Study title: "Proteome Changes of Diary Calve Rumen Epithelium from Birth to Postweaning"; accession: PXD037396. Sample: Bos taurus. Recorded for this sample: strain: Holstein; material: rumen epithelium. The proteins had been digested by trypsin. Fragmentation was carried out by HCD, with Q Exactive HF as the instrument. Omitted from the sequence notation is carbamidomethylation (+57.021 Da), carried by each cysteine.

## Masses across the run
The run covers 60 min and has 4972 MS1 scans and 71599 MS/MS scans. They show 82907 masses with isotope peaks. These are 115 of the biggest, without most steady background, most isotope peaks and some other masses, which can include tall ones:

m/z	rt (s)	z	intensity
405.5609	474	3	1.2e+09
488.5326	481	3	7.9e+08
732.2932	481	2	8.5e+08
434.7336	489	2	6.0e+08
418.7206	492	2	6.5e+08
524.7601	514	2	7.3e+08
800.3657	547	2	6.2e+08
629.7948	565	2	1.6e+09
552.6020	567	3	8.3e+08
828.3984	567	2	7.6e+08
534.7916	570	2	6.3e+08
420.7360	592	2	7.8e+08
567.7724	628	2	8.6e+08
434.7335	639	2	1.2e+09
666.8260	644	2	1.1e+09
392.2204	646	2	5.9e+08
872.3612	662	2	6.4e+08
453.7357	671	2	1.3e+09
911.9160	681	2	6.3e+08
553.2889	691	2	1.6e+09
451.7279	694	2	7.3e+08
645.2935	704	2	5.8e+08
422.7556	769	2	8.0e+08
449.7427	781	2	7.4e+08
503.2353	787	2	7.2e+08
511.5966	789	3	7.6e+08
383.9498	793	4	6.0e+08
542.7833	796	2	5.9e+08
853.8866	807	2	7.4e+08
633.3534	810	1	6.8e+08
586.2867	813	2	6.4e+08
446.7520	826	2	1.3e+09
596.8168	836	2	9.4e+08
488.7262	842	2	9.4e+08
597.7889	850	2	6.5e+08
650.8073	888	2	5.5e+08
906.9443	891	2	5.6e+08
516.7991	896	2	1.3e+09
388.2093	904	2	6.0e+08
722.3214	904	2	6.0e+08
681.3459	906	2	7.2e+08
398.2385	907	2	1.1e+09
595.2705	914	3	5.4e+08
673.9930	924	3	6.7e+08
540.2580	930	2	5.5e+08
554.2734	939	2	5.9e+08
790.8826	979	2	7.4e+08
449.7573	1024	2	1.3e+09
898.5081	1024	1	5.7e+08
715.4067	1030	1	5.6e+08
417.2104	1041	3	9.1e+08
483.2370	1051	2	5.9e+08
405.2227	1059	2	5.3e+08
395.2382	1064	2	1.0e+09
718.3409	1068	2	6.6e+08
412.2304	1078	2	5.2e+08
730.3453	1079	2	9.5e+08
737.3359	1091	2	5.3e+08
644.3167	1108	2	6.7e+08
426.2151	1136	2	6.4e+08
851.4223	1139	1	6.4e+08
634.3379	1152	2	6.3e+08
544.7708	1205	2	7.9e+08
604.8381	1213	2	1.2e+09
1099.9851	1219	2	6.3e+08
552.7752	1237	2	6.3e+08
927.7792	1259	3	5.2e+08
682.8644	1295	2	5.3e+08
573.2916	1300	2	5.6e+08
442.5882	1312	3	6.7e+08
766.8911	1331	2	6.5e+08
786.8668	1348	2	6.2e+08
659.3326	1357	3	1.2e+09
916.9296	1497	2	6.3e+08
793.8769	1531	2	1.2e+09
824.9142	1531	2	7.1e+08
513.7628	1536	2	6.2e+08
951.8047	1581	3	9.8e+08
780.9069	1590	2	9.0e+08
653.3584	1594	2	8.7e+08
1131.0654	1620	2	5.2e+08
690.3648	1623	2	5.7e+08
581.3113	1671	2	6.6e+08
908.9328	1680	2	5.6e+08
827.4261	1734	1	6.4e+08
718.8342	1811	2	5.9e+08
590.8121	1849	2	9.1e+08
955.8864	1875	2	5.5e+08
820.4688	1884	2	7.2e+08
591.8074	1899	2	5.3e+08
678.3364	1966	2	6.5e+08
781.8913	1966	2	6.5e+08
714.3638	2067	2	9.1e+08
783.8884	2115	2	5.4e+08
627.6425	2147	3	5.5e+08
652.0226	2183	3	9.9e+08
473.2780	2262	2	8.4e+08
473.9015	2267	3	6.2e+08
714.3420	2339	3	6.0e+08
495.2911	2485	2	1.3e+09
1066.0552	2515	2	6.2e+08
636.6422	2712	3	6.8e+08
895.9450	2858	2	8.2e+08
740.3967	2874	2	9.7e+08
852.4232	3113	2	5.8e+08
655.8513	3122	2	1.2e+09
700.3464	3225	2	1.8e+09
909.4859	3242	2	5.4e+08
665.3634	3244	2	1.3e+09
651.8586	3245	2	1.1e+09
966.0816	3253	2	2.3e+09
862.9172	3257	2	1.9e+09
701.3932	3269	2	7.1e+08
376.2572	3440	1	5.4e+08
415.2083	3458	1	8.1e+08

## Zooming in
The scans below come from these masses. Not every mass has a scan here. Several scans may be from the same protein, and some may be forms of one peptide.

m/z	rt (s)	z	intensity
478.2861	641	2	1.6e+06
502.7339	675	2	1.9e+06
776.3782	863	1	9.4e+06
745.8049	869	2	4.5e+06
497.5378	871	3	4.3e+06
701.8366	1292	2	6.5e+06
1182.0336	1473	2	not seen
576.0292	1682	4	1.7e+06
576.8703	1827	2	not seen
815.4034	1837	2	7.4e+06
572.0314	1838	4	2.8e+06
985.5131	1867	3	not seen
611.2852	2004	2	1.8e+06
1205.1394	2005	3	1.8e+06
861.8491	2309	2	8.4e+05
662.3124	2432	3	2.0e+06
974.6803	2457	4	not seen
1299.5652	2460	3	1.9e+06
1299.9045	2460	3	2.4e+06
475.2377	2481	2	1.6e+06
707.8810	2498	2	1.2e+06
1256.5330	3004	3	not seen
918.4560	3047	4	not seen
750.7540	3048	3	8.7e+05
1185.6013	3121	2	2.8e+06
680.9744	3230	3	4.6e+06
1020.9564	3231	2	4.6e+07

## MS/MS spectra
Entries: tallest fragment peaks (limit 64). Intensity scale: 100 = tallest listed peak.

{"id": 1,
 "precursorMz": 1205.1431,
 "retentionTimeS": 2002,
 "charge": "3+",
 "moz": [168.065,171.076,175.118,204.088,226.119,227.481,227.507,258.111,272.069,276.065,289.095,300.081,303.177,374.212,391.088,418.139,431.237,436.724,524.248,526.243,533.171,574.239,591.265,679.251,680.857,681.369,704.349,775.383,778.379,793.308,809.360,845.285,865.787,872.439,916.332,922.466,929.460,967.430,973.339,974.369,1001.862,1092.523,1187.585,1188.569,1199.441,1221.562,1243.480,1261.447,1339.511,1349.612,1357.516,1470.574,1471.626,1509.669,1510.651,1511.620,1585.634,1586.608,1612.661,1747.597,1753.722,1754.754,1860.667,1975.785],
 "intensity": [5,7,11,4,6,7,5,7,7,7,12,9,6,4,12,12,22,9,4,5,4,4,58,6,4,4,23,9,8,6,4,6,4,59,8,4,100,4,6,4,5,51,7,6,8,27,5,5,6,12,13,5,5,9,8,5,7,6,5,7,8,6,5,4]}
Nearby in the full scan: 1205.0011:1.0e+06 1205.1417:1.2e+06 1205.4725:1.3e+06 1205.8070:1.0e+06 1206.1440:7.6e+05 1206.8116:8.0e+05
Putative peptide: DCDPGYHAGPEGTCDDIDECQEYGPAICGAQR
Match confidence: very strong, 99%
Alternatives: none found
Protein: Latent-transforming growth factor beta-binding protein 4 (LTBP4, A0AAA9T4E5)
Matched peaks: 175.118 = y1 | 226.119 = internal AGP | 276.065 = b2 | 289.095 = internal CQ | 303.177 = y2 | 374.212 = y3 | 391.088 = b3 | 418.139 = internal ECQ | 431.237 = y4 | 436.724 = y8++ | 526.243 = internal PGYHA | 574.239 = y5-NH3 | 591.265 = y5 | 679.251 = b13++ | 704.349 = y6 | 775.383 = y7 | 845.285 = b7 | 872.439 = y8 | 916.332 = b8 | 929.460 = y9 | 973.339 = b9 | 1092.523 = y10 | 1199.441 = b11 | 1221.562 = y11 | 1261.447 = b22++ | 1339.511 = b13-H2O | 1349.612 = y12 | 1357.516 = b13 | 1509.669 = y13 | 1747.597 = b16 | 1753.722 = y15 | 1860.667 = b17

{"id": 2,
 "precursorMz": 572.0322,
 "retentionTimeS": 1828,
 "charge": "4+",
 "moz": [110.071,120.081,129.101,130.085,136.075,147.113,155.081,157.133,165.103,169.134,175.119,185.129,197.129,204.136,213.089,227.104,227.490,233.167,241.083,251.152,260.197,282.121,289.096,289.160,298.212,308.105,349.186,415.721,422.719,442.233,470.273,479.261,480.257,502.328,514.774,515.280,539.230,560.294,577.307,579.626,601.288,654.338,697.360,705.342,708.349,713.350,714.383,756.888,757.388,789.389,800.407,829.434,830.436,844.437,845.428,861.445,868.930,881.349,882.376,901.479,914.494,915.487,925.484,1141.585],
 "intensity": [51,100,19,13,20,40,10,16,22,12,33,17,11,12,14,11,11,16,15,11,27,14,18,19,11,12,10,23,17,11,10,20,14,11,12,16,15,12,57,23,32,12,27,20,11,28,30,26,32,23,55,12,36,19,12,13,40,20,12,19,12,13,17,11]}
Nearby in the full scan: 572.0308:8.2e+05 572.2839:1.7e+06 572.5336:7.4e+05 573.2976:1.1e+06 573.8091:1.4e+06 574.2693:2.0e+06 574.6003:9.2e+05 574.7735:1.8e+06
Putative peptide: FCQLHSSGARPPAPAMPGFTR
Match confidence: very strong, 99%
Alternatives: none found
Protein: Latent-transforming growth factor beta-binding protein 4 (LTBP4, A0AAA9T4E5)
Matched peaks: 110.071 = imm(H) | 120.081 = imm(F) | 155.081 = internal PG | 175.119 = y1 | 251.152 = internal LH | 289.096 = internal CQ | 289.160 = y5++ | 308.105 = b2 | 480.257 = y4 | 577.307 = y5 | 579.626 = y17+++ | 705.342 = b13++ | 708.349 = y6 | 713.350 = y20+++ | 756.888 = y15++ | 757.388 = y15++ iso1 | 789.389 = b15++ | 800.407 = y16++ | 868.930 = y17++ | 925.484 = y18++ | 1141.585 = y11

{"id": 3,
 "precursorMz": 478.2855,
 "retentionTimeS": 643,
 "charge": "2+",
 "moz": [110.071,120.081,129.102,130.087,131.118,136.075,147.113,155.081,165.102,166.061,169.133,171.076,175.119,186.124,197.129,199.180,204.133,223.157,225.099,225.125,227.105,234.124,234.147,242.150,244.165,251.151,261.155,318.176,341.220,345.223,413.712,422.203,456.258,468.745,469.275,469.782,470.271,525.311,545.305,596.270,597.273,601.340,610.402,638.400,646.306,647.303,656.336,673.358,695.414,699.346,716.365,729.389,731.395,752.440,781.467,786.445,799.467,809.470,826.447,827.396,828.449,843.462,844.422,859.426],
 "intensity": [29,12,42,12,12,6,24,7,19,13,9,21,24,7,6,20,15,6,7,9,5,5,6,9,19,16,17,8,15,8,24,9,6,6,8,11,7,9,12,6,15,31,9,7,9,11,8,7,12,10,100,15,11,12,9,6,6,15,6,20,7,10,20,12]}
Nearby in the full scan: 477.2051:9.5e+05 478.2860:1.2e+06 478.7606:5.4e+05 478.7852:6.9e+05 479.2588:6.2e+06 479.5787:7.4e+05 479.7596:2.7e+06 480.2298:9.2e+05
Putative peptide: RPITGLGGGK
Match confidence: very strong, 99%
Alternatives: none found
Protein: Four and a half LIM domains protein 3 (FHL3, Q3ZBI6)
Matched peaks: 129.102 = y1-H2O | 130.087 = y1-NH3 | 147.113 = y1 | 186.124 = y2-H2O | 204.133 = y2 | 261.155 = y3 | 318.176 = y4 | 469.275 = precursor-H2O++ | 469.782 = precursor-NH3++ | 525.311 = b5 | 610.402 = a6 | 638.400 = b6 | 695.414 = b7 | 752.440 = b8 | 781.467 = y9-H2O | 799.467 = y9 | 809.470 = b9

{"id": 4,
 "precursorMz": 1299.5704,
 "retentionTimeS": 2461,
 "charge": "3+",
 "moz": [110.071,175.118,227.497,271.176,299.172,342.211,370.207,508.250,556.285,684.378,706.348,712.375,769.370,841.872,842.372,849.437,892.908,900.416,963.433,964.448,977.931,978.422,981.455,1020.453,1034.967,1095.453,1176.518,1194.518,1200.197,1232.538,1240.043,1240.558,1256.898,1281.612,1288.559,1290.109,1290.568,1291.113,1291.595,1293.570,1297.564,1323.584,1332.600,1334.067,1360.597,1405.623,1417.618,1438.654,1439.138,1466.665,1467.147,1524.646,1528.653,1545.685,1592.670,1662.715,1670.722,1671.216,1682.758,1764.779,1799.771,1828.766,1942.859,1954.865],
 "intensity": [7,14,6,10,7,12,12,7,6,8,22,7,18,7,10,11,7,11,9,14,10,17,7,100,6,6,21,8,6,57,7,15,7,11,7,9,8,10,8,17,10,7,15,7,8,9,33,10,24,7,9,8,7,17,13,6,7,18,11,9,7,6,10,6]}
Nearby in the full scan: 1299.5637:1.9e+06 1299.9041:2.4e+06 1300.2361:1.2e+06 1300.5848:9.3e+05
Putative peptide: GAGLAWGVHDCQSCSELLGNTHQGGAPDGPCPTGFER as its M+1 isotope
Match confidence: weak, 60%
Alternatives: GAGLAWGVHDCQSCSELLGN[Deamidated]THQGGAPDGPCPTGFER, very weak, 35%
Deamidation and a 13C precursor both add about 1 Da.
Protein: Latent-transforming growth factor beta-binding protein 4 (LTBP4, A0AAA9T4E5)
Matched peaks (first sequence): 110.071 = imm(H) | 175.118 = y1 | 271.176 = a4 | 299.172 = b4 | 342.211 = a5 | 370.207 = b5 | 508.250 = y4 | 556.285 = b6 | 706.348 = y6 | 712.375 = b8 | 841.872 = y16++ | 842.372 = y16++ iso1 | 849.437 = b9 | 963.433 = y8 | 964.448 = b10 | 977.931 = y19++ | 1020.453 = y9 | 1232.538 = y11 | 1240.043 = b23++ | 1288.559 = b25-NH3++ | 1293.570 = precursor-NH3+++ | 1323.584 = b26-H2O++ | 1332.600 = b26++ | 1360.597 = y13 | 1417.618 = y14 | 1438.654 = b28++ | 1467.147 = b29++ | 1528.653 = y15-NH3 | 1545.685 = y15 | 1592.670 = y29++ | 1670.722 = y31++ | 1671.216 = y31++ iso1 | 1682.758 = y16 | 1828.766 = b17 | 1954.865 = y19

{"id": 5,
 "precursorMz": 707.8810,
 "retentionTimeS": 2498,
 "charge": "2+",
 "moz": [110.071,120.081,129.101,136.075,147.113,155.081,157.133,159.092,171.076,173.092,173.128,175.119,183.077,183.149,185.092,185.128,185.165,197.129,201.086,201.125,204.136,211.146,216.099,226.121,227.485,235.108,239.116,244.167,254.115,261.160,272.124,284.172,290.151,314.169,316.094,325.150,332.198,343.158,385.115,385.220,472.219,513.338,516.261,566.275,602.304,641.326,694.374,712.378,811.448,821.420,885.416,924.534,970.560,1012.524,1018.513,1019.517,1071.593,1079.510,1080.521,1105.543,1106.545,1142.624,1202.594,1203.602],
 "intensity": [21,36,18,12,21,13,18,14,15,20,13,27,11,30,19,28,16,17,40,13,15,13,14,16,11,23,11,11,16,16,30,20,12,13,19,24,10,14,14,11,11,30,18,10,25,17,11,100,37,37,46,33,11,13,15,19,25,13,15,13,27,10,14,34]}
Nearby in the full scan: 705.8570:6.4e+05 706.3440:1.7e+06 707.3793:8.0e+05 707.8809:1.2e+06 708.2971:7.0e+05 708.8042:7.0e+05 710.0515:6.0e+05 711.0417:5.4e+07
Putative peptide: EAAAFLVPVMTHK as its M+1 isotope
Match confidence: strong, 90%
Alternatives: IAEMTDLQPVLGK, very weak, 5%
The evidence is split between these peptides.
Protein: Collagen type XV alpha 1 chain (COL15A1, F1MUC5)
Matched peaks (first sequence): 110.071 = imm(H) | 120.081 = imm(F) | 129.101 = y1-H2O | 147.113 = y1 | 173.092 = a2 | 183.077 = b2-H2O | 201.086 = b2 | 254.115 = b3-H2O | 272.124 = b3 | 284.172 = y2 | 290.151 = internal AAF | 325.150 = b4-H2O | 332.198 = internal AFL | 343.158 = b4 | 385.220 = y3 | 472.219 = b5-H2O | 516.261 = y4 | 566.275 = internal PVMTH | 694.374 = y6-H2O | 712.378 = y6 | 811.448 = y7 | 924.534 = y8 | 1071.593 = y9 | 1142.624 = y10

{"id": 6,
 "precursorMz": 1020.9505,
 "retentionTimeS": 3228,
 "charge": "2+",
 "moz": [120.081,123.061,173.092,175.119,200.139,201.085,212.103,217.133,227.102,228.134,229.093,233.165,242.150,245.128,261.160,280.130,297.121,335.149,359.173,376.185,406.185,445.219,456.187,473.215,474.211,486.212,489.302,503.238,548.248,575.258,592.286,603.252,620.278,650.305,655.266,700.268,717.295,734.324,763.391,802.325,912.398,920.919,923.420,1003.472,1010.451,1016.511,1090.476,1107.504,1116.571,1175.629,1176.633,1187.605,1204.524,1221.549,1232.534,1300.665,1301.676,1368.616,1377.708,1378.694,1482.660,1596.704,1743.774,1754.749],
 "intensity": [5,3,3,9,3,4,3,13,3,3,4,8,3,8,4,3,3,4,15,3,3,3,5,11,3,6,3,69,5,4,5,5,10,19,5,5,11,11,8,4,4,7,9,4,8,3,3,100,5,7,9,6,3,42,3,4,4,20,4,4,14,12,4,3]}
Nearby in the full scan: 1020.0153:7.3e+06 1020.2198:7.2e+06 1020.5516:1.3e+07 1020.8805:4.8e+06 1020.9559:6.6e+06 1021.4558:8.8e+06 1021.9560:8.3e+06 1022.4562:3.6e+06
Putative peptide: EAPFNNFNPSCLFPACR
Match confidence: very strong, 99%
Alternatives: none found
Protein: Carbonic anhydrase 3 (CA3, Q3SZX4)
Matched peaks: 120.081 = imm(F) | 173.092 = a2 | 175.119 = y1 | 201.085 = b2 | 212.103 = internal NP | 217.133 = internal PF-CO | 229.093 = internal NN | 233.165 = internal LF-CO | 245.128 = internal PF | 261.160 = internal LF | 280.130 = b3-H2O | 335.149 = y2 | 359.173 = internal PFN | 406.185 = y3 | 473.215 = internal PFNN | 486.212 = y4-NH3 | 503.238 = y4 | 620.278 = internal PFNNF | 650.305 = y5 | 734.324 = internal PFNNFN | 763.391 = y6 | 912.398 = y15-NH3++ | 920.919 = y15++ | 923.420 = y7 | 1010.451 = y8 | 1090.476 = y9-NH3 | 1107.504 = y9 | 1204.524 = y10-NH3 | 1221.549 = y10 | 1368.616 = y11 | 1482.660 = y12 | 1596.704 = y13 | 1743.774 = y14

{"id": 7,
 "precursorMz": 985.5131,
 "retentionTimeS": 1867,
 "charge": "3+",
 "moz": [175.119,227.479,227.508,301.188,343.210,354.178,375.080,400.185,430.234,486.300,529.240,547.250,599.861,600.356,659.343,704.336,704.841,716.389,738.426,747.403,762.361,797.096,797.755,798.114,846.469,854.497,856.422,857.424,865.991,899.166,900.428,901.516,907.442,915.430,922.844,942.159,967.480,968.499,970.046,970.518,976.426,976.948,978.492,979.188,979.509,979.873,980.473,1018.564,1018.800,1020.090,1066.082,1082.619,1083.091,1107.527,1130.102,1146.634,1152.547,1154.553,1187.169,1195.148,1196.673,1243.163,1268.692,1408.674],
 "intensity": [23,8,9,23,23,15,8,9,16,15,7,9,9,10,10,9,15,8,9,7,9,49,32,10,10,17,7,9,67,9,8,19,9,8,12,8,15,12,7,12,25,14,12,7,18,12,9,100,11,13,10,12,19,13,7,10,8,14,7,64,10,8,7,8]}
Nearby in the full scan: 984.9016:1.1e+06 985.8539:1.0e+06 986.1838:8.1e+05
Putative peptide: TSAGTFPGAQPHAPASPSLPARPPPPPPPR as its M+1 isotope
Match confidence: strong, 90%
Alternatives: none found
Protein: Latent-transforming growth factor beta-binding protein 4 (LTBP4, A0AAA9T4E5)
Matched peaks: 175.119 = y1 | 354.178 = internal PGAQ | 400.185 = b5-H2O | 547.250 = b6-H2O | 738.426 = y14++ | 854.497 = y8 | 865.991 = y17++ | 900.428 = b10-H2O | 901.516 = y18++ | 970.046 = y19++ | 979.188 = precursor-H2O+++ | 979.509 = precursor-NH3+++ | 1018.564 = y20++ | 1146.634 = y23++ | 1152.547 = b12 | 1195.148 = y24++ | 1268.692 = y25++

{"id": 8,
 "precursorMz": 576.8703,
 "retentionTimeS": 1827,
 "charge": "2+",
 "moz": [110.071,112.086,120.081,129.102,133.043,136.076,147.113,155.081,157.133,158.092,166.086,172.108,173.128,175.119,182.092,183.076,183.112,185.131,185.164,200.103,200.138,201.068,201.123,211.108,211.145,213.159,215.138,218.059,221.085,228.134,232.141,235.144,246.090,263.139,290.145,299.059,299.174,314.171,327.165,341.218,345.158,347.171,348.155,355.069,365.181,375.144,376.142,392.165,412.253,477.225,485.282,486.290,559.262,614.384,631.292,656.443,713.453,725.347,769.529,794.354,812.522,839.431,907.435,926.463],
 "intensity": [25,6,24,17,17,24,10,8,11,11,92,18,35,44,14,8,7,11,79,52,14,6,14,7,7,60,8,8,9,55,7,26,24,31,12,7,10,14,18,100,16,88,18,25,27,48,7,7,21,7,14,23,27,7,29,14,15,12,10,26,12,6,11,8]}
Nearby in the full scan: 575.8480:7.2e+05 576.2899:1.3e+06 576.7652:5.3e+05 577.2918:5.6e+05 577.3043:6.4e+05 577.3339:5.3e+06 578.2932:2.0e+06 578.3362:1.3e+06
Putative peptide: LNLVVKPLEK
Match confidence: very strong, 99%
Alternatives: none found
Protein: Ubiquitin-like protein 4A (UBL4A, Q3SZ34)
Matched peaks: 129.102 = y1-H2O | 147.113 = y1 | 200.138 = a2 | 211.108 = b2-NH3 | 228.134 = b2 | 341.218 = b3 | 486.290 = y4 | 614.384 = y5 | 713.453 = y6 | 812.522 = y7

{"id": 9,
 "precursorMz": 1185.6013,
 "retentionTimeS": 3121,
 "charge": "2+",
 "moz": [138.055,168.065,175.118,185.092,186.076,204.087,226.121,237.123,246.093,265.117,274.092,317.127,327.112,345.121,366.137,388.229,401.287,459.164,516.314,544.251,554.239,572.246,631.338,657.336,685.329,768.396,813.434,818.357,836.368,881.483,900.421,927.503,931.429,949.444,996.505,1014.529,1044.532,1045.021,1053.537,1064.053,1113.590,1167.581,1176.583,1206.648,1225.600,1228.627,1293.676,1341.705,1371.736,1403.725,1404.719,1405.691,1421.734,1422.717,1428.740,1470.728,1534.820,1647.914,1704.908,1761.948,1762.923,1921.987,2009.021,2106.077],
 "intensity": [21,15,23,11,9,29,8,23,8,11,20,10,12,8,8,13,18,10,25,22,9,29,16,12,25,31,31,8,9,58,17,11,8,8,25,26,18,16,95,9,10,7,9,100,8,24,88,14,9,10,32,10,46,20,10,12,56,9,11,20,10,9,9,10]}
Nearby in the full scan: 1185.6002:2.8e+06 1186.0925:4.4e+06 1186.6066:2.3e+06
Putative peptide: TYPSCGGLLQSPIDLHDDILR
Match confidence: strong, 90%
Alternatives: none found
Protein: Carbonic anhydrase (CA12, F1MPL2)
Matched peaks: 175.118 = y1 | 185.092 = internal PS | 237.123 = a2 | 265.117 = b2 | 327.112 = internal PSC-H2O | 345.121 = internal PSC | 401.287 = y3 | 459.164 = internal PSCGG | 516.314 = y4 | 572.246 = internal PSCGGL | 631.338 = y5 | 768.396 = y6 | 818.357 = b8-H2O | 836.368 = b8 | 881.483 = y7 | 931.429 = b9-H2O | 949.444 = b9 | 996.505 = y8 | 1044.532 = y19-H2O++ | 1045.021 = y19-NH3++ | 1053.537 = y19++ | 1176.583 = precursor-H2O++ | 1206.648 = y10 | 1293.676 = y11 | 1403.725 = y12-H2O | 1404.719 = y12-NH3 | 1421.734 = y12 | 1534.820 = y13 | 1647.914 = y14 | 1704.908 = y15 | 1761.948 = y16 | 1921.987 = y17 | 2009.021 = y18 | 2106.077 = y19

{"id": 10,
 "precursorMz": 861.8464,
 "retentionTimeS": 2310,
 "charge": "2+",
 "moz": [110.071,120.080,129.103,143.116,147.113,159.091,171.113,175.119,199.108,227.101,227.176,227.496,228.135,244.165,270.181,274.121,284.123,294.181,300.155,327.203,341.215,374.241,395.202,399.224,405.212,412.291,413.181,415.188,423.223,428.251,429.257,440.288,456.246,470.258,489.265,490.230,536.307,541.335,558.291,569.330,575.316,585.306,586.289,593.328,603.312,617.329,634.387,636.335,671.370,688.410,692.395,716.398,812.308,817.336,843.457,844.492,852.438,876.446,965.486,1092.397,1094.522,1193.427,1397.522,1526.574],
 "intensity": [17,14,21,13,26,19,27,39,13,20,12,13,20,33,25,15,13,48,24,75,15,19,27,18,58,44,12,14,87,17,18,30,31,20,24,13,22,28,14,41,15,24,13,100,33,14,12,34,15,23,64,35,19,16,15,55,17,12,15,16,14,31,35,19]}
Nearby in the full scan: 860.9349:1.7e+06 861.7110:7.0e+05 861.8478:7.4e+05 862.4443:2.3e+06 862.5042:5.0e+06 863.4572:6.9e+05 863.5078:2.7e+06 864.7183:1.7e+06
Putative peptide: VPEGFTCDCFDGYR
Match confidence: strong, 90%
Alternatives: none found
Protein: Latent-transforming growth factor beta-binding protein 4 (LTBP4, A0AAA9T4E5)
Matched peaks: 120.080 = imm(F) | 175.119 = y1 | 395.202 = y3 | 812.308 = y13++ | 817.336 = y6 | 1092.397 = y8 | 1193.427 = y9 | 1397.522 = y11 | 1526.574 = y12

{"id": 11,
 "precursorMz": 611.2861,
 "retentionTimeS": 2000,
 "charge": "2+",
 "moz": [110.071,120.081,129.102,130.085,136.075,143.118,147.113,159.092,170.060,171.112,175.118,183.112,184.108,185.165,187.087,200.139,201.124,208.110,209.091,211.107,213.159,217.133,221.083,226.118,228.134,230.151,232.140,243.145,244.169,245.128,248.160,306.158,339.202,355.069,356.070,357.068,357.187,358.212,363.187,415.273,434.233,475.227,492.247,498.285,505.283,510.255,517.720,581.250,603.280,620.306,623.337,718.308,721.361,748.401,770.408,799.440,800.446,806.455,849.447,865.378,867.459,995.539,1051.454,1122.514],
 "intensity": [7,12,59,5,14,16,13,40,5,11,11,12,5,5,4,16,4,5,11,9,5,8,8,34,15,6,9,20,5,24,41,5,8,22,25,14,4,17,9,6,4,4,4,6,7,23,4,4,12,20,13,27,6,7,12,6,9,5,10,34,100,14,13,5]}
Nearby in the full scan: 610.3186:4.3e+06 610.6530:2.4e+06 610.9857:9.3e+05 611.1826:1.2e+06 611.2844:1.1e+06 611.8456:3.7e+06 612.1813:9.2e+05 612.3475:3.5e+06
Putative peptide: VAWFDQQN[Deamidated]GR
Match confidence: strong, 90%
Alternatives: VAWFDQQ[Deamidated]NGR, very weak, 5%
Localization is not certain.
Protein: H1.10 linker histone (H1-10, F1MMU4)
Matched peaks (first sequence): 120.081 = imm(F) | 143.118 = a2 | 159.092 = imm(W) | 171.112 = b2 | 175.118 = y1 | 232.140 = y2 | 357.187 = b3 | 475.227 = y4 | 517.720 = y8-NH3++ | 603.280 = y5 | 718.308 = y6 | 865.378 = y7 | 1051.454 = y8

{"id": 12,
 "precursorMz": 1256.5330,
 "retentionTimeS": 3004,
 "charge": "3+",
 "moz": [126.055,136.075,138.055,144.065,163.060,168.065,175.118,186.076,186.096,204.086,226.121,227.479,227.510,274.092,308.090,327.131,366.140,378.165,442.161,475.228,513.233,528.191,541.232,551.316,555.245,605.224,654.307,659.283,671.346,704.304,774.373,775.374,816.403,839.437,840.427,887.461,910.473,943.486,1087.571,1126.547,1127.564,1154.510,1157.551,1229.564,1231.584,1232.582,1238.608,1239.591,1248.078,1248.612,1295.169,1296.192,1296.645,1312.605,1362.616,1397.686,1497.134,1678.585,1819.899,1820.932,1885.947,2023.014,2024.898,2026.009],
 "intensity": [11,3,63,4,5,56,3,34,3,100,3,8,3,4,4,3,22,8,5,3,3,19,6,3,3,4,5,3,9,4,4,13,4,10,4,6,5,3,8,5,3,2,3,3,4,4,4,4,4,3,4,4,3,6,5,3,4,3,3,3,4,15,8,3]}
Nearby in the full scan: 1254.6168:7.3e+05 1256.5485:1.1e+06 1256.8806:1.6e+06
Putative peptide: REAPYGTPPFDMPDFEDDGGPYGESEAPAPSGPGTR as its M+1 isotope
Match confidence: strong, 90%
Alternatives: none found
Protein: Latent-transforming growth factor beta-binding protein 4 (LTBP4, A0AAA9T4E5)
Matched peaks: 136.075 = imm(Y) | 175.118 = y1 | 671.346 = y7 | 775.374 = b7 | 839.437 = y9 | 910.473 = y10 | 1126.547 = y12 | 1231.584 = b11 | 1232.582 = b11 iso1 | 1312.605 = y14 | 1362.616 = b12

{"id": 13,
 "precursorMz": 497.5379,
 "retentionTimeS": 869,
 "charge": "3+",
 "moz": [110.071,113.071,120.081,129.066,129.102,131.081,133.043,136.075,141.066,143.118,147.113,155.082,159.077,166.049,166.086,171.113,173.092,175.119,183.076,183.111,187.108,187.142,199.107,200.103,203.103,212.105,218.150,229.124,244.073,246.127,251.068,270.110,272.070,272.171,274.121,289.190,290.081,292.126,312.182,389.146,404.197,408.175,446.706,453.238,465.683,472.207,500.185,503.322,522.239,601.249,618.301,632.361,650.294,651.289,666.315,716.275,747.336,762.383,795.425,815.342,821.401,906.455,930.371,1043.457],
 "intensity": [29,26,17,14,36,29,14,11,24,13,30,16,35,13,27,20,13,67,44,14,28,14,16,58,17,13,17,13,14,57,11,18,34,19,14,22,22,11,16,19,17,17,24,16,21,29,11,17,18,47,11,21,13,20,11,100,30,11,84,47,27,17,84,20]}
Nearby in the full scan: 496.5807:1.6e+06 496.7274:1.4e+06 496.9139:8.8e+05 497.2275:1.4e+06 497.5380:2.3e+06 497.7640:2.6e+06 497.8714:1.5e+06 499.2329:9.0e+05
Putative peptide: GTECLDVDECHR
Match confidence: very strong, 99%
Alternatives: none found
Protein: Latent-transforming growth factor beta-binding protein 4 (LTBP4, A0AAA9T4E5)
Matched peaks: 110.071 = imm(H) | 131.081 = a2 | 133.043 = imm(C(cam)) | 141.066 = b2-H2O | 159.077 = b2 | 175.119 = y1 | 270.110 = b3-H2O | 292.126 = y4-H2O++ | 312.182 = y2 | 389.146 = internal CLD | 408.175 = y6++ | 465.683 = y7++ | 472.207 = y3 | 601.249 = y4 | 716.275 = y5 | 815.342 = y6 | 930.371 = y7 | 1043.457 = y8

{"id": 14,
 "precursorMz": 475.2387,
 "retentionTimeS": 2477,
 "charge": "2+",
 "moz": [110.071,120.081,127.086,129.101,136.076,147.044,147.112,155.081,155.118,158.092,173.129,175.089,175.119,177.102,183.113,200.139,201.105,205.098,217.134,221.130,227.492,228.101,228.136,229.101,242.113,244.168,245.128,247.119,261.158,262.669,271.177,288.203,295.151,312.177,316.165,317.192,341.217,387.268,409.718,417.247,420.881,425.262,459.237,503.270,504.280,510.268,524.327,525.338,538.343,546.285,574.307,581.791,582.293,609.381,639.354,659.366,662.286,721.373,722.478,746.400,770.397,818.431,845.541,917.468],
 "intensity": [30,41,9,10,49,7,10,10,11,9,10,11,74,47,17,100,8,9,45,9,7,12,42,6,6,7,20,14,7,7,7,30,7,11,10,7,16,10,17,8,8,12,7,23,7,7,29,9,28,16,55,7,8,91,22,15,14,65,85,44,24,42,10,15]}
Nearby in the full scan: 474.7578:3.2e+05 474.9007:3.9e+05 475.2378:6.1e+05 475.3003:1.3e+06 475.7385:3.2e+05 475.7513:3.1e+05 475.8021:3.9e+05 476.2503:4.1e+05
Putative peptide: MPFAWAAR
Match confidence: very strong, 99%
Alternatives: none found
Protein: Dedicator of cytokinesis 9 (DOCK9, A0AAA9RS28)
Matched peaks: 120.081 = imm(F) | 158.092 = y1-NH3 | 175.119 = y1 | 201.105 = a2 | 229.101 = b2 | 316.165 = internal PFA | 317.192 = y3 | 409.718 = y7++ | 503.270 = y4 | 574.307 = y5 | 721.373 = y6 | 818.431 = y7
Probable co-eluting peptide: YPGSTFMDHVLR, charge 3, m/z 474.90; its peaks: 288.203 = y2 | 387.268 = y3 | 524.327 = y4 | 639.354 = y5 | 770.397 = y6 | 917.468 = y7

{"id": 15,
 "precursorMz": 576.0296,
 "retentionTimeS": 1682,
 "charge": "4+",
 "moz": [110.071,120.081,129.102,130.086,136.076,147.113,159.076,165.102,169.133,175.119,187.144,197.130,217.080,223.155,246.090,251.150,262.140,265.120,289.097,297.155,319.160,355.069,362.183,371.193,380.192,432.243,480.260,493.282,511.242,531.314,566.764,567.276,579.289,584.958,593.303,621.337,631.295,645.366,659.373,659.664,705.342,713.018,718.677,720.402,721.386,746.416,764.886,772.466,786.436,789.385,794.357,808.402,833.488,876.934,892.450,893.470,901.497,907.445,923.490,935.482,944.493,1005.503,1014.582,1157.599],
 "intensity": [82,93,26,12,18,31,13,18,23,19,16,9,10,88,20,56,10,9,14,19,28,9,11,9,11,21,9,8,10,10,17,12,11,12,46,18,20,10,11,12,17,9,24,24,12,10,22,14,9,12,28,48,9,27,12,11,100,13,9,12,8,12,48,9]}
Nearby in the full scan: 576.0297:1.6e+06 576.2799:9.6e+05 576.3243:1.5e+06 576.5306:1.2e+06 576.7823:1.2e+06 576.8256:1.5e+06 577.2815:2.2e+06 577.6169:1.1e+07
Compared with scan 2, the neutral mass is about 15.99 Da heavier. Shared peaks include scan 2's b13++, b15++, y1 and y4. Moved by the same mass, divided by the ion's charge: that scan's y5 to 593.303, y5++ to 297.155, y15++ to 764.886, y16++ to 808.402, y17++ to 876.934.
Putative peptide: FCQLHSSGARPPAPAMP[Oxidation]GFTR
Match confidence: strong, 90%
Alternatives: FCQLHSSGARPPAPAM[Oxidation]PGFTR, very weak, 10%
Localization is not certain.
Protein: Latent-transforming growth factor beta-binding protein 4 (LTBP4, A0AAA9T4E5)
Matched peaks (first sequence): 110.071 = imm(H) | 120.081 = imm(F) | 175.119 = y1 | 297.155 = y5++ | 480.260 = y4 | 579.289 = y11++ | 584.958 = y17+++ | 593.303 = y5 | 705.342 = b13++ | 718.677 = y20+++ | 764.886 = y15++ | 789.385 = b15++ | 808.402 = y16++ | 876.934 = y17++
Probable co-eluting peptide: HIEIQVLGDK, charge 2, m/z 576.32; its peaks: 147.113 = y1 | 251.150 = b2 | 262.140 = y2 | 319.160 = y3 | 380.192 = b3 | 432.243 = y4 | 531.314 = y5 | 621.337 = b5 | 659.373 = y6 | 720.402 = b6 | 833.488 = b7 | 901.497 = y8 | 1014.582 = y9

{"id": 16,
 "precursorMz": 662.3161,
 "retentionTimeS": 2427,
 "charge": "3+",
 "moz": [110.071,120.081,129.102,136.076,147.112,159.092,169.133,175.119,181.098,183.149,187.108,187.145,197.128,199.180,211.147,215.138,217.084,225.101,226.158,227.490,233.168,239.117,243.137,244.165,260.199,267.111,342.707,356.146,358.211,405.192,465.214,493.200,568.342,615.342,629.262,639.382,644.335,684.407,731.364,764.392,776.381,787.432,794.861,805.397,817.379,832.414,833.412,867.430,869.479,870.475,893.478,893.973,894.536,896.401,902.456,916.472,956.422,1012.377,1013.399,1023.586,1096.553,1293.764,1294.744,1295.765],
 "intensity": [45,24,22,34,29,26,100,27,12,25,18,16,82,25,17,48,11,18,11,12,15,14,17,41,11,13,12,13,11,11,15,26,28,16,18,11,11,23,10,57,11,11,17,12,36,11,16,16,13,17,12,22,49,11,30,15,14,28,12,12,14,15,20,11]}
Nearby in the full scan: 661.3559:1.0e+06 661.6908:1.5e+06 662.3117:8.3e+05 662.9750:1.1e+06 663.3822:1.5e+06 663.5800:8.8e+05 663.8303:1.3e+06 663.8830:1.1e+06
Putative peptide: ELSEIMHEQICPLEEK
Match confidence: weak, 50%
Alternatives: none found
Protein: Dedicator of cytokinesis 9 (DOCK9, A0AAA9RS28), if the peptide is right
Matched peaks: 110.071 = imm(H) | 129.102 = y1-H2O | 147.112 = y1 | 215.138 = a2 | 243.137 = b2 | 405.192 = y3 | 615.342 = y5

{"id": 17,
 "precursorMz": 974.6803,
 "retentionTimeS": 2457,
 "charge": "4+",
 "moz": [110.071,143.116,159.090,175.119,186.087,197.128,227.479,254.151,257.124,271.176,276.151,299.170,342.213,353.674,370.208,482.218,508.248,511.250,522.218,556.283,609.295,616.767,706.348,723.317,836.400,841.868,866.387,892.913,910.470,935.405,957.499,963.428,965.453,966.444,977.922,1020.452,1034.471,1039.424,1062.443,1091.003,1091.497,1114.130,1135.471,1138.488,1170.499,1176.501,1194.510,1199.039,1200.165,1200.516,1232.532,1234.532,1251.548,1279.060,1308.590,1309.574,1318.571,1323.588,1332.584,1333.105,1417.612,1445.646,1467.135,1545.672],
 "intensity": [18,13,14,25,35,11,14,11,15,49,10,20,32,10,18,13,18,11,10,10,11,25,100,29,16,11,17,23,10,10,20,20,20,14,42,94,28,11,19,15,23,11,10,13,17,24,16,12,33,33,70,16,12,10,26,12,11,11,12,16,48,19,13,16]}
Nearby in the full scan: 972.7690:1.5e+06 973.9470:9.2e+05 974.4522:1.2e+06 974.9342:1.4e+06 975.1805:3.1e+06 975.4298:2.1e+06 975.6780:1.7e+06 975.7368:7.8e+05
Putative peptide: GAGLAWGVHDCQSCSELLGNTHQGGAPDGPCPTGFER
Match confidence: very strong, 99%
Alternatives: none found
Protein: Latent-transforming growth factor beta-binding protein 4 (LTBP4, A0AAA9T4E5)
Matched peaks: 110.071 = imm(H) | 159.090 = imm(W) | 175.119 = y1 | 186.087 = b3 | 271.176 = a4 | 299.170 = b4 | 342.213 = a5 | 353.674 = y6++ | 370.208 = b5 | 482.218 = y8++ | 508.248 = y4 | 556.283 = b6 | 609.295 = y5 | 616.767 = y11++ | 706.348 = y6 | 841.868 = y16++ | 866.387 = y7 | 963.428 = y8 | 977.922 = y19++ | 1020.452 = y9 | 1034.471 = y20++ | 1091.003 = y21++ | 1091.497 = y21++ iso1 | 1114.130 = y31+++ | 1135.471 = y10 | 1199.039 = y23++ | 1232.532 = y11 | 1234.532 = b12-H2O | 1279.060 = y24++ | 1323.588 = b26-H2O++ | 1332.584 = b26++ | 1417.612 = y14 | 1467.135 = b29++ | 1545.672 = y15

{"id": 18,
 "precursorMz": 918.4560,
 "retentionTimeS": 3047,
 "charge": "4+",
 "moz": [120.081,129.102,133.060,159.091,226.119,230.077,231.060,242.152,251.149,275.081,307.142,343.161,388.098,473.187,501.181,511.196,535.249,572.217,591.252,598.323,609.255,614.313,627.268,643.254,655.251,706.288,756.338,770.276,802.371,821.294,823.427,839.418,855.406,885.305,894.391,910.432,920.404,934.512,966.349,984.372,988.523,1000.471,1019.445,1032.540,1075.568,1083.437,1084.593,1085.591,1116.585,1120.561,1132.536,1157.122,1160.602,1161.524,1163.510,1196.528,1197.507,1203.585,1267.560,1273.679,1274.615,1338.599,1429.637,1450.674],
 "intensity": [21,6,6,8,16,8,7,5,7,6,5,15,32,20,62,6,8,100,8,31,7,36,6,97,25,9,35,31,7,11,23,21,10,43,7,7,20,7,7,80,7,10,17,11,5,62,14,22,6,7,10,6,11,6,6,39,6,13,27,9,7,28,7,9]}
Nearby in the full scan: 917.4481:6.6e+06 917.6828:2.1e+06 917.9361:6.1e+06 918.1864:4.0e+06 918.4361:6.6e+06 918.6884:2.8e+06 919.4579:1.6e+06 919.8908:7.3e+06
Putative peptide: unassigned

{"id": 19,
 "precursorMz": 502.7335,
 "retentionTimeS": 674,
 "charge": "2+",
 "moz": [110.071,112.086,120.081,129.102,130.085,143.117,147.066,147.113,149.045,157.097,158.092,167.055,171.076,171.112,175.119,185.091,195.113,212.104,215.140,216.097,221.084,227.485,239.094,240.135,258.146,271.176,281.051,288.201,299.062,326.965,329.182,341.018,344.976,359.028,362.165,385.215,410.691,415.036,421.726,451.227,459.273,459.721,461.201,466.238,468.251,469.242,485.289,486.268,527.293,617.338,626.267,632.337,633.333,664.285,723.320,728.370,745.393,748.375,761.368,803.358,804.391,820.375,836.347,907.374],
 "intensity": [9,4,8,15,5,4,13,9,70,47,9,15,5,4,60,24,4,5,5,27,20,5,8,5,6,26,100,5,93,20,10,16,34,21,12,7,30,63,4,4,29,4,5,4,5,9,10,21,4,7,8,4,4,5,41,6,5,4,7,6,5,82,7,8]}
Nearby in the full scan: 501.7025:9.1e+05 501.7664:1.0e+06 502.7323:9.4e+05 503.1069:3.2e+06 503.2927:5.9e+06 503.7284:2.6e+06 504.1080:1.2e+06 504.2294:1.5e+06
Putative peptide: SPPPCAYGR
Match confidence: very strong, 99%
Alternatives: none found
Protein: Latent-transforming growth factor beta-binding protein 4 (LTBP4, A0AAA9T4E5)
Matched peaks: 112.086 = imm(R-NH3) | 157.097 = a2 | 158.092 = y1-NH3 | 175.119 = y1 | 185.091 = b2 | 362.165 = y6++ | 410.691 = y7++ | 466.238 = y4 | 626.267 = y5 | 723.320 = y6 | 803.358 = y7-NH3 | 820.375 = y7

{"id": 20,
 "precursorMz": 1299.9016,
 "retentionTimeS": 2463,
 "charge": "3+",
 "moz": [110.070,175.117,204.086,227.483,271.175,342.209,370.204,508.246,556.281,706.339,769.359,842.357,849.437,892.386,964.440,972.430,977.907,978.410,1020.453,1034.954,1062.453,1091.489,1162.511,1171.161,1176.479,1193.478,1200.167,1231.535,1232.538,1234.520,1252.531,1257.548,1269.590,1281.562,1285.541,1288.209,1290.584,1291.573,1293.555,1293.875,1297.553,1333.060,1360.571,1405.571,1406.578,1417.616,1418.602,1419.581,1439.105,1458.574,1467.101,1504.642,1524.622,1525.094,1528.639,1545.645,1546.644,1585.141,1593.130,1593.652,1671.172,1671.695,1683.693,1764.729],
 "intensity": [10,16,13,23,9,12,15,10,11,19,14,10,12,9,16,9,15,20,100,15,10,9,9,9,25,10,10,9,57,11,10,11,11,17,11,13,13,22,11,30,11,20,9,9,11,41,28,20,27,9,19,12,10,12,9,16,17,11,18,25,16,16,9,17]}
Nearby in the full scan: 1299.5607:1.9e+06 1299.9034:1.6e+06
Putative peptide: GAGLAWGVHDCQSCSELLGNTHQ[Deamidated]GGAPDGPCPTGFER as its M+1 isotope
Match confidence: weak, 60%
Alternatives: GAGLAWGVHDCQSCSELLGN[Deamidated]THQGGAPDGPCPTGFER as its M+1 isotope, very weak, 30%
Protein: Latent-transforming growth factor beta-binding protein 4 (LTBP4, A0AAA9T4E5)
Matched peaks (first sequence): 110.070 = imm(H) | 175.117 = y1 | 342.209 = a5 | 370.204 = b5 | 508.246 = y4 | 556.281 = b6 | 706.339 = y6 | 842.357 = y16++ | 849.437 = b9 | 964.440 = b10 | 978.410 = y19++ | 1020.453 = y9 | 1034.954 = y20++ | 1091.489 = y21++ | 1231.535 = b23-H2O++ | 1232.538 = y11 | 1234.520 = b12-H2O | 1252.531 = b12 | 1285.541 = y12-H2O | 1293.555 = precursor-H2O+++ | 1293.875 = precursor-NH3+++ | 1297.553 = b25++ | 1333.060 = b26++ | 1360.571 = y13 | 1417.616 = y14 | 1439.105 = b28++ | 1458.574 = y27-NH3++ | 1467.101 = y27++ | 1524.622 = y28++ | 1528.639 = y15-H2O | 1546.644 = y15 | 1593.130 = y29++ | 1671.172 = y31++ | 1683.693 = y16

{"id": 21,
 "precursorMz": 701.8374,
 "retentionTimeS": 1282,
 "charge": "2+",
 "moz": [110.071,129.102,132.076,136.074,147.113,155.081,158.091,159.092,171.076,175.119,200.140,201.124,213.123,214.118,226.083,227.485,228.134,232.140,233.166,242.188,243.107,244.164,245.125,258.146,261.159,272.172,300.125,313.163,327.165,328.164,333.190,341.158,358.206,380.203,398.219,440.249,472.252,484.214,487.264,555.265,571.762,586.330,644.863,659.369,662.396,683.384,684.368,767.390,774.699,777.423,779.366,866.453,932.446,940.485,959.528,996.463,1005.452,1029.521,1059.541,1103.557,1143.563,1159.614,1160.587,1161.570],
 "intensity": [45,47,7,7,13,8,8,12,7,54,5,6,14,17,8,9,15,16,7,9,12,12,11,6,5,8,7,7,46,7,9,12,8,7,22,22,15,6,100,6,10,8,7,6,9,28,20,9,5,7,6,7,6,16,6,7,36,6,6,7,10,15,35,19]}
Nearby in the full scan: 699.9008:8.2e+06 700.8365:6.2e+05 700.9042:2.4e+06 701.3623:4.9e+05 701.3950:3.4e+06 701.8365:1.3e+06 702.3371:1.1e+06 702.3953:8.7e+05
Putative peptide: FLHPEATEAMEK
Match confidence: strong, 90%
Alternatives: NQGYYDYVKPR, very weak, 5%
The evidence is split between these peptides.
Protein: Ubiquitin-like protein 4A (UBL4A, Q3SZ34)
Matched peaks (first sequence): 110.071 = imm(H) | 129.102 = y1-H2O | 147.113 = y1 | 233.166 = a2 | 258.146 = y2-H2O | 261.159 = b2 | 380.203 = b3-H2O | 398.219 = b3 | 555.265 = b10-H2O++ | 571.762 = y10++ | 779.366 = y7 | 996.463 = b9 | 1005.452 = y9

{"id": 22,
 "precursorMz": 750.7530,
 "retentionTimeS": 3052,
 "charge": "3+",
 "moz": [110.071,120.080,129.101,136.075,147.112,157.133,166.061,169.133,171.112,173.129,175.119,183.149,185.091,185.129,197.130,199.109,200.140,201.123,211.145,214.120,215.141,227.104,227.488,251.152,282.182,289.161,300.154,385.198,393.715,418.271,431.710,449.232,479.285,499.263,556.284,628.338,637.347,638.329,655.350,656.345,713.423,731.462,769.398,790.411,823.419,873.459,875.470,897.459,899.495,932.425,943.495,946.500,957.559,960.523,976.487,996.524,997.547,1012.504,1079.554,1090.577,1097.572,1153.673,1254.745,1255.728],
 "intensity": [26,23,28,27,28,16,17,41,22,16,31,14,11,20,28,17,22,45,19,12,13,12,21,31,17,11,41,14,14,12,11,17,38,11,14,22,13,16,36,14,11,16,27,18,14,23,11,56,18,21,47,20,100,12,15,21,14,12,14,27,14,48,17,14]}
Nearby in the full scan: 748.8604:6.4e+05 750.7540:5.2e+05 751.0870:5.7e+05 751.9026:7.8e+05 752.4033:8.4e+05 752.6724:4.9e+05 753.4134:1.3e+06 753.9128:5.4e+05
Putative peptide: IHGFTVNQVTPVPELSLTAVK
Match confidence: very strong, 99%
Alternatives: none found
Protein: Pitrilysin metalloproteinase 1 (PITRM1, F1MFA3)
Matched peaks: 110.071 = imm(H) | 120.080 = imm(F) | 129.101 = y1-H2O | 147.112 = y1 | 169.133 = internal PV-CO | 171.112 = internal AV | 197.130 = internal PV | 199.109 = internal TP | 201.123 = y4-NH3++ | 214.120 = internal VN | 215.141 = internal LT | 227.104 = internal PE | 251.152 = b2 | 385.198 = b7++ | 418.271 = y4 | 449.232 = b8++ | 479.285 = y9++ | 556.284 = b5 | 637.347 = b6-H2O | 655.350 = b6 | 731.462 = y7 | 769.398 = b7 | 897.459 = b8 | 957.559 = y9 | 996.524 = b9 | 1079.554 = b10-H2O | 1097.572 = b10 | 1153.673 = y11 | 1254.745 = y12

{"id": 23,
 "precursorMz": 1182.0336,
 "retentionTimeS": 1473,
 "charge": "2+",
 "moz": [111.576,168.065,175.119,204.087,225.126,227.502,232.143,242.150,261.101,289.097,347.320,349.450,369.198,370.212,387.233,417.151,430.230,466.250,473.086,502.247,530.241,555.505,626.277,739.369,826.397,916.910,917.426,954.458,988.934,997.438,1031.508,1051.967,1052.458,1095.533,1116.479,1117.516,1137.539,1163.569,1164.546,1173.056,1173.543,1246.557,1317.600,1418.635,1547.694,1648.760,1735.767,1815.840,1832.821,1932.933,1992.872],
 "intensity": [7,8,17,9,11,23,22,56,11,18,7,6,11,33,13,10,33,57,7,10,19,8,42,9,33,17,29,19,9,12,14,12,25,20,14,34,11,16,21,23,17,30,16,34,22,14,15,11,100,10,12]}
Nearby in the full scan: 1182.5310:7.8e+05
Putative peptide: IQQCPSTETAEYQSLCPHGR as its M+1 isotope
Match confidence: very strong, 99%
Alternatives: none found
Protein: Latent-transforming growth factor beta-binding protein 4 (LTBP4, A0AAA9T4E5)
Matched peaks: 175.119 = y1 | 225.126 = b2-NH3 | 232.143 = y2 | 242.150 = b2 | 261.101 = internal QC-CO | 289.097 = internal QC | 369.198 = y3 | 370.212 = b3 | 466.250 = y4 | 502.247 = a4 | 530.241 = b4 | 626.277 = y5 | 739.369 = y6 | 826.397 = y7 | 916.910 = y16++ | 954.458 = y8 | 1051.967 = y18-H2O++ | 1052.458 = y18-NH3++ | 1116.479 = b10 | 1117.516 = y9 | 1246.557 = y10 | 1317.600 = y11 | 1418.635 = y12 | 1547.694 = y13 | 1648.760 = y14 | 1735.767 = y15 | 1832.821 = y16 | 1992.872 = y17

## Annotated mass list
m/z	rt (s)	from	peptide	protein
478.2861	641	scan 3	RPITGLGGGK	FHL3
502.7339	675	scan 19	SPPPCAYGR	LTBP4
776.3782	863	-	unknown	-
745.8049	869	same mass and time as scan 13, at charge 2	GTECLDVDECHR	LTBP4
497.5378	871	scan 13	GTECLDVDECHR	LTBP4
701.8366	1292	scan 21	FLHPEATEAMEK	UBL4A
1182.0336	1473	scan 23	IQQCPSTETAEYQSLCPHGR as its M+1 isotope	LTBP4
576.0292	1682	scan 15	FCQLHSSGARPPAPAMP[Oxidation]GFTR (site uncertain)	LTBP4
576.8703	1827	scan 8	LNLVVKPLEK	UBL4A
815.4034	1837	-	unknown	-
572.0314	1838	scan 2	FCQLHSSGARPPAPAMPGFTR	LTBP4
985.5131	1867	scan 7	TSAGTFPGAQPHAPASPSLPARPPPPPPPR as its M+1 isotope	LTBP4
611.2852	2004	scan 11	VAWFDQQN[Deamidated]GR (site uncertain)	H1-10
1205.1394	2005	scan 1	DCDPGYHAGPEGTCDDIDECQEYGPAICGAQR	LTBP4
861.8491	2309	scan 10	VPEGFTCDCFDGYR	LTBP4
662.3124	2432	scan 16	ELSEIMHEQICPLEEK (only a guess)	DOCK9, if the peptide is right
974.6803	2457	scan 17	GAGLAWGVHDCQSCSELLGNTHQGGAPDGPCPTGFER	LTBP4
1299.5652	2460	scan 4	GAGLAWGVHDCQSCSELLGNTHQGGAPDGPCPTGFER as its M+1 isotope (uncertain)	LTBP4
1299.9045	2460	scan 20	GAGLAWGVHDCQSCSELLGNTHQ[Deamidated]GGAPDGPCPTGFER as its M+1 isotope (uncertain)	LTBP4
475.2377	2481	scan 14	MPFAWAAR	DOCK9
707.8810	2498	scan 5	EAAAFLVPVMTHK as its M+1 isotope	COL15A1
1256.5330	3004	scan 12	REAPYGTPPFDMPDFEDDGGPYGESEAPAPSGPGTR as its M+1 isotope	LTBP4
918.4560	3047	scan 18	unknown	-
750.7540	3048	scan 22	IHGFTVNQVTPVPELSLTAVK	PITRM1
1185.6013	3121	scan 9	TYPSCGGLLQSPIDLHDDILR	CA12
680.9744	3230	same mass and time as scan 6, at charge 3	EAPFNNFNPSCLFPACR	CA3
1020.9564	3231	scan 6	EAPFNNFNPSCLFPACR	CA3

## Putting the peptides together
- Scans 1, 2, 4, 7, 10, 12, 13, 15, 17, 19, 20 and 23: 9 peptides of Latent-transforming growth factor beta-binding protein 4 (LTBP4, A0AAA9T4E5). These scans cover residues 112-132, 247-283, 553-564, 688-696, 918-949, 1064-1093, 1147-1166, 1389-1424 and 1478-1491 of its 1551 residues.
- Scans 8 and 21: 2 peptides of Ubiquitin-like protein 4A (UBL4A, Q3SZ34). These scans cover residues 67-76 and 144-155 of its 195 residues.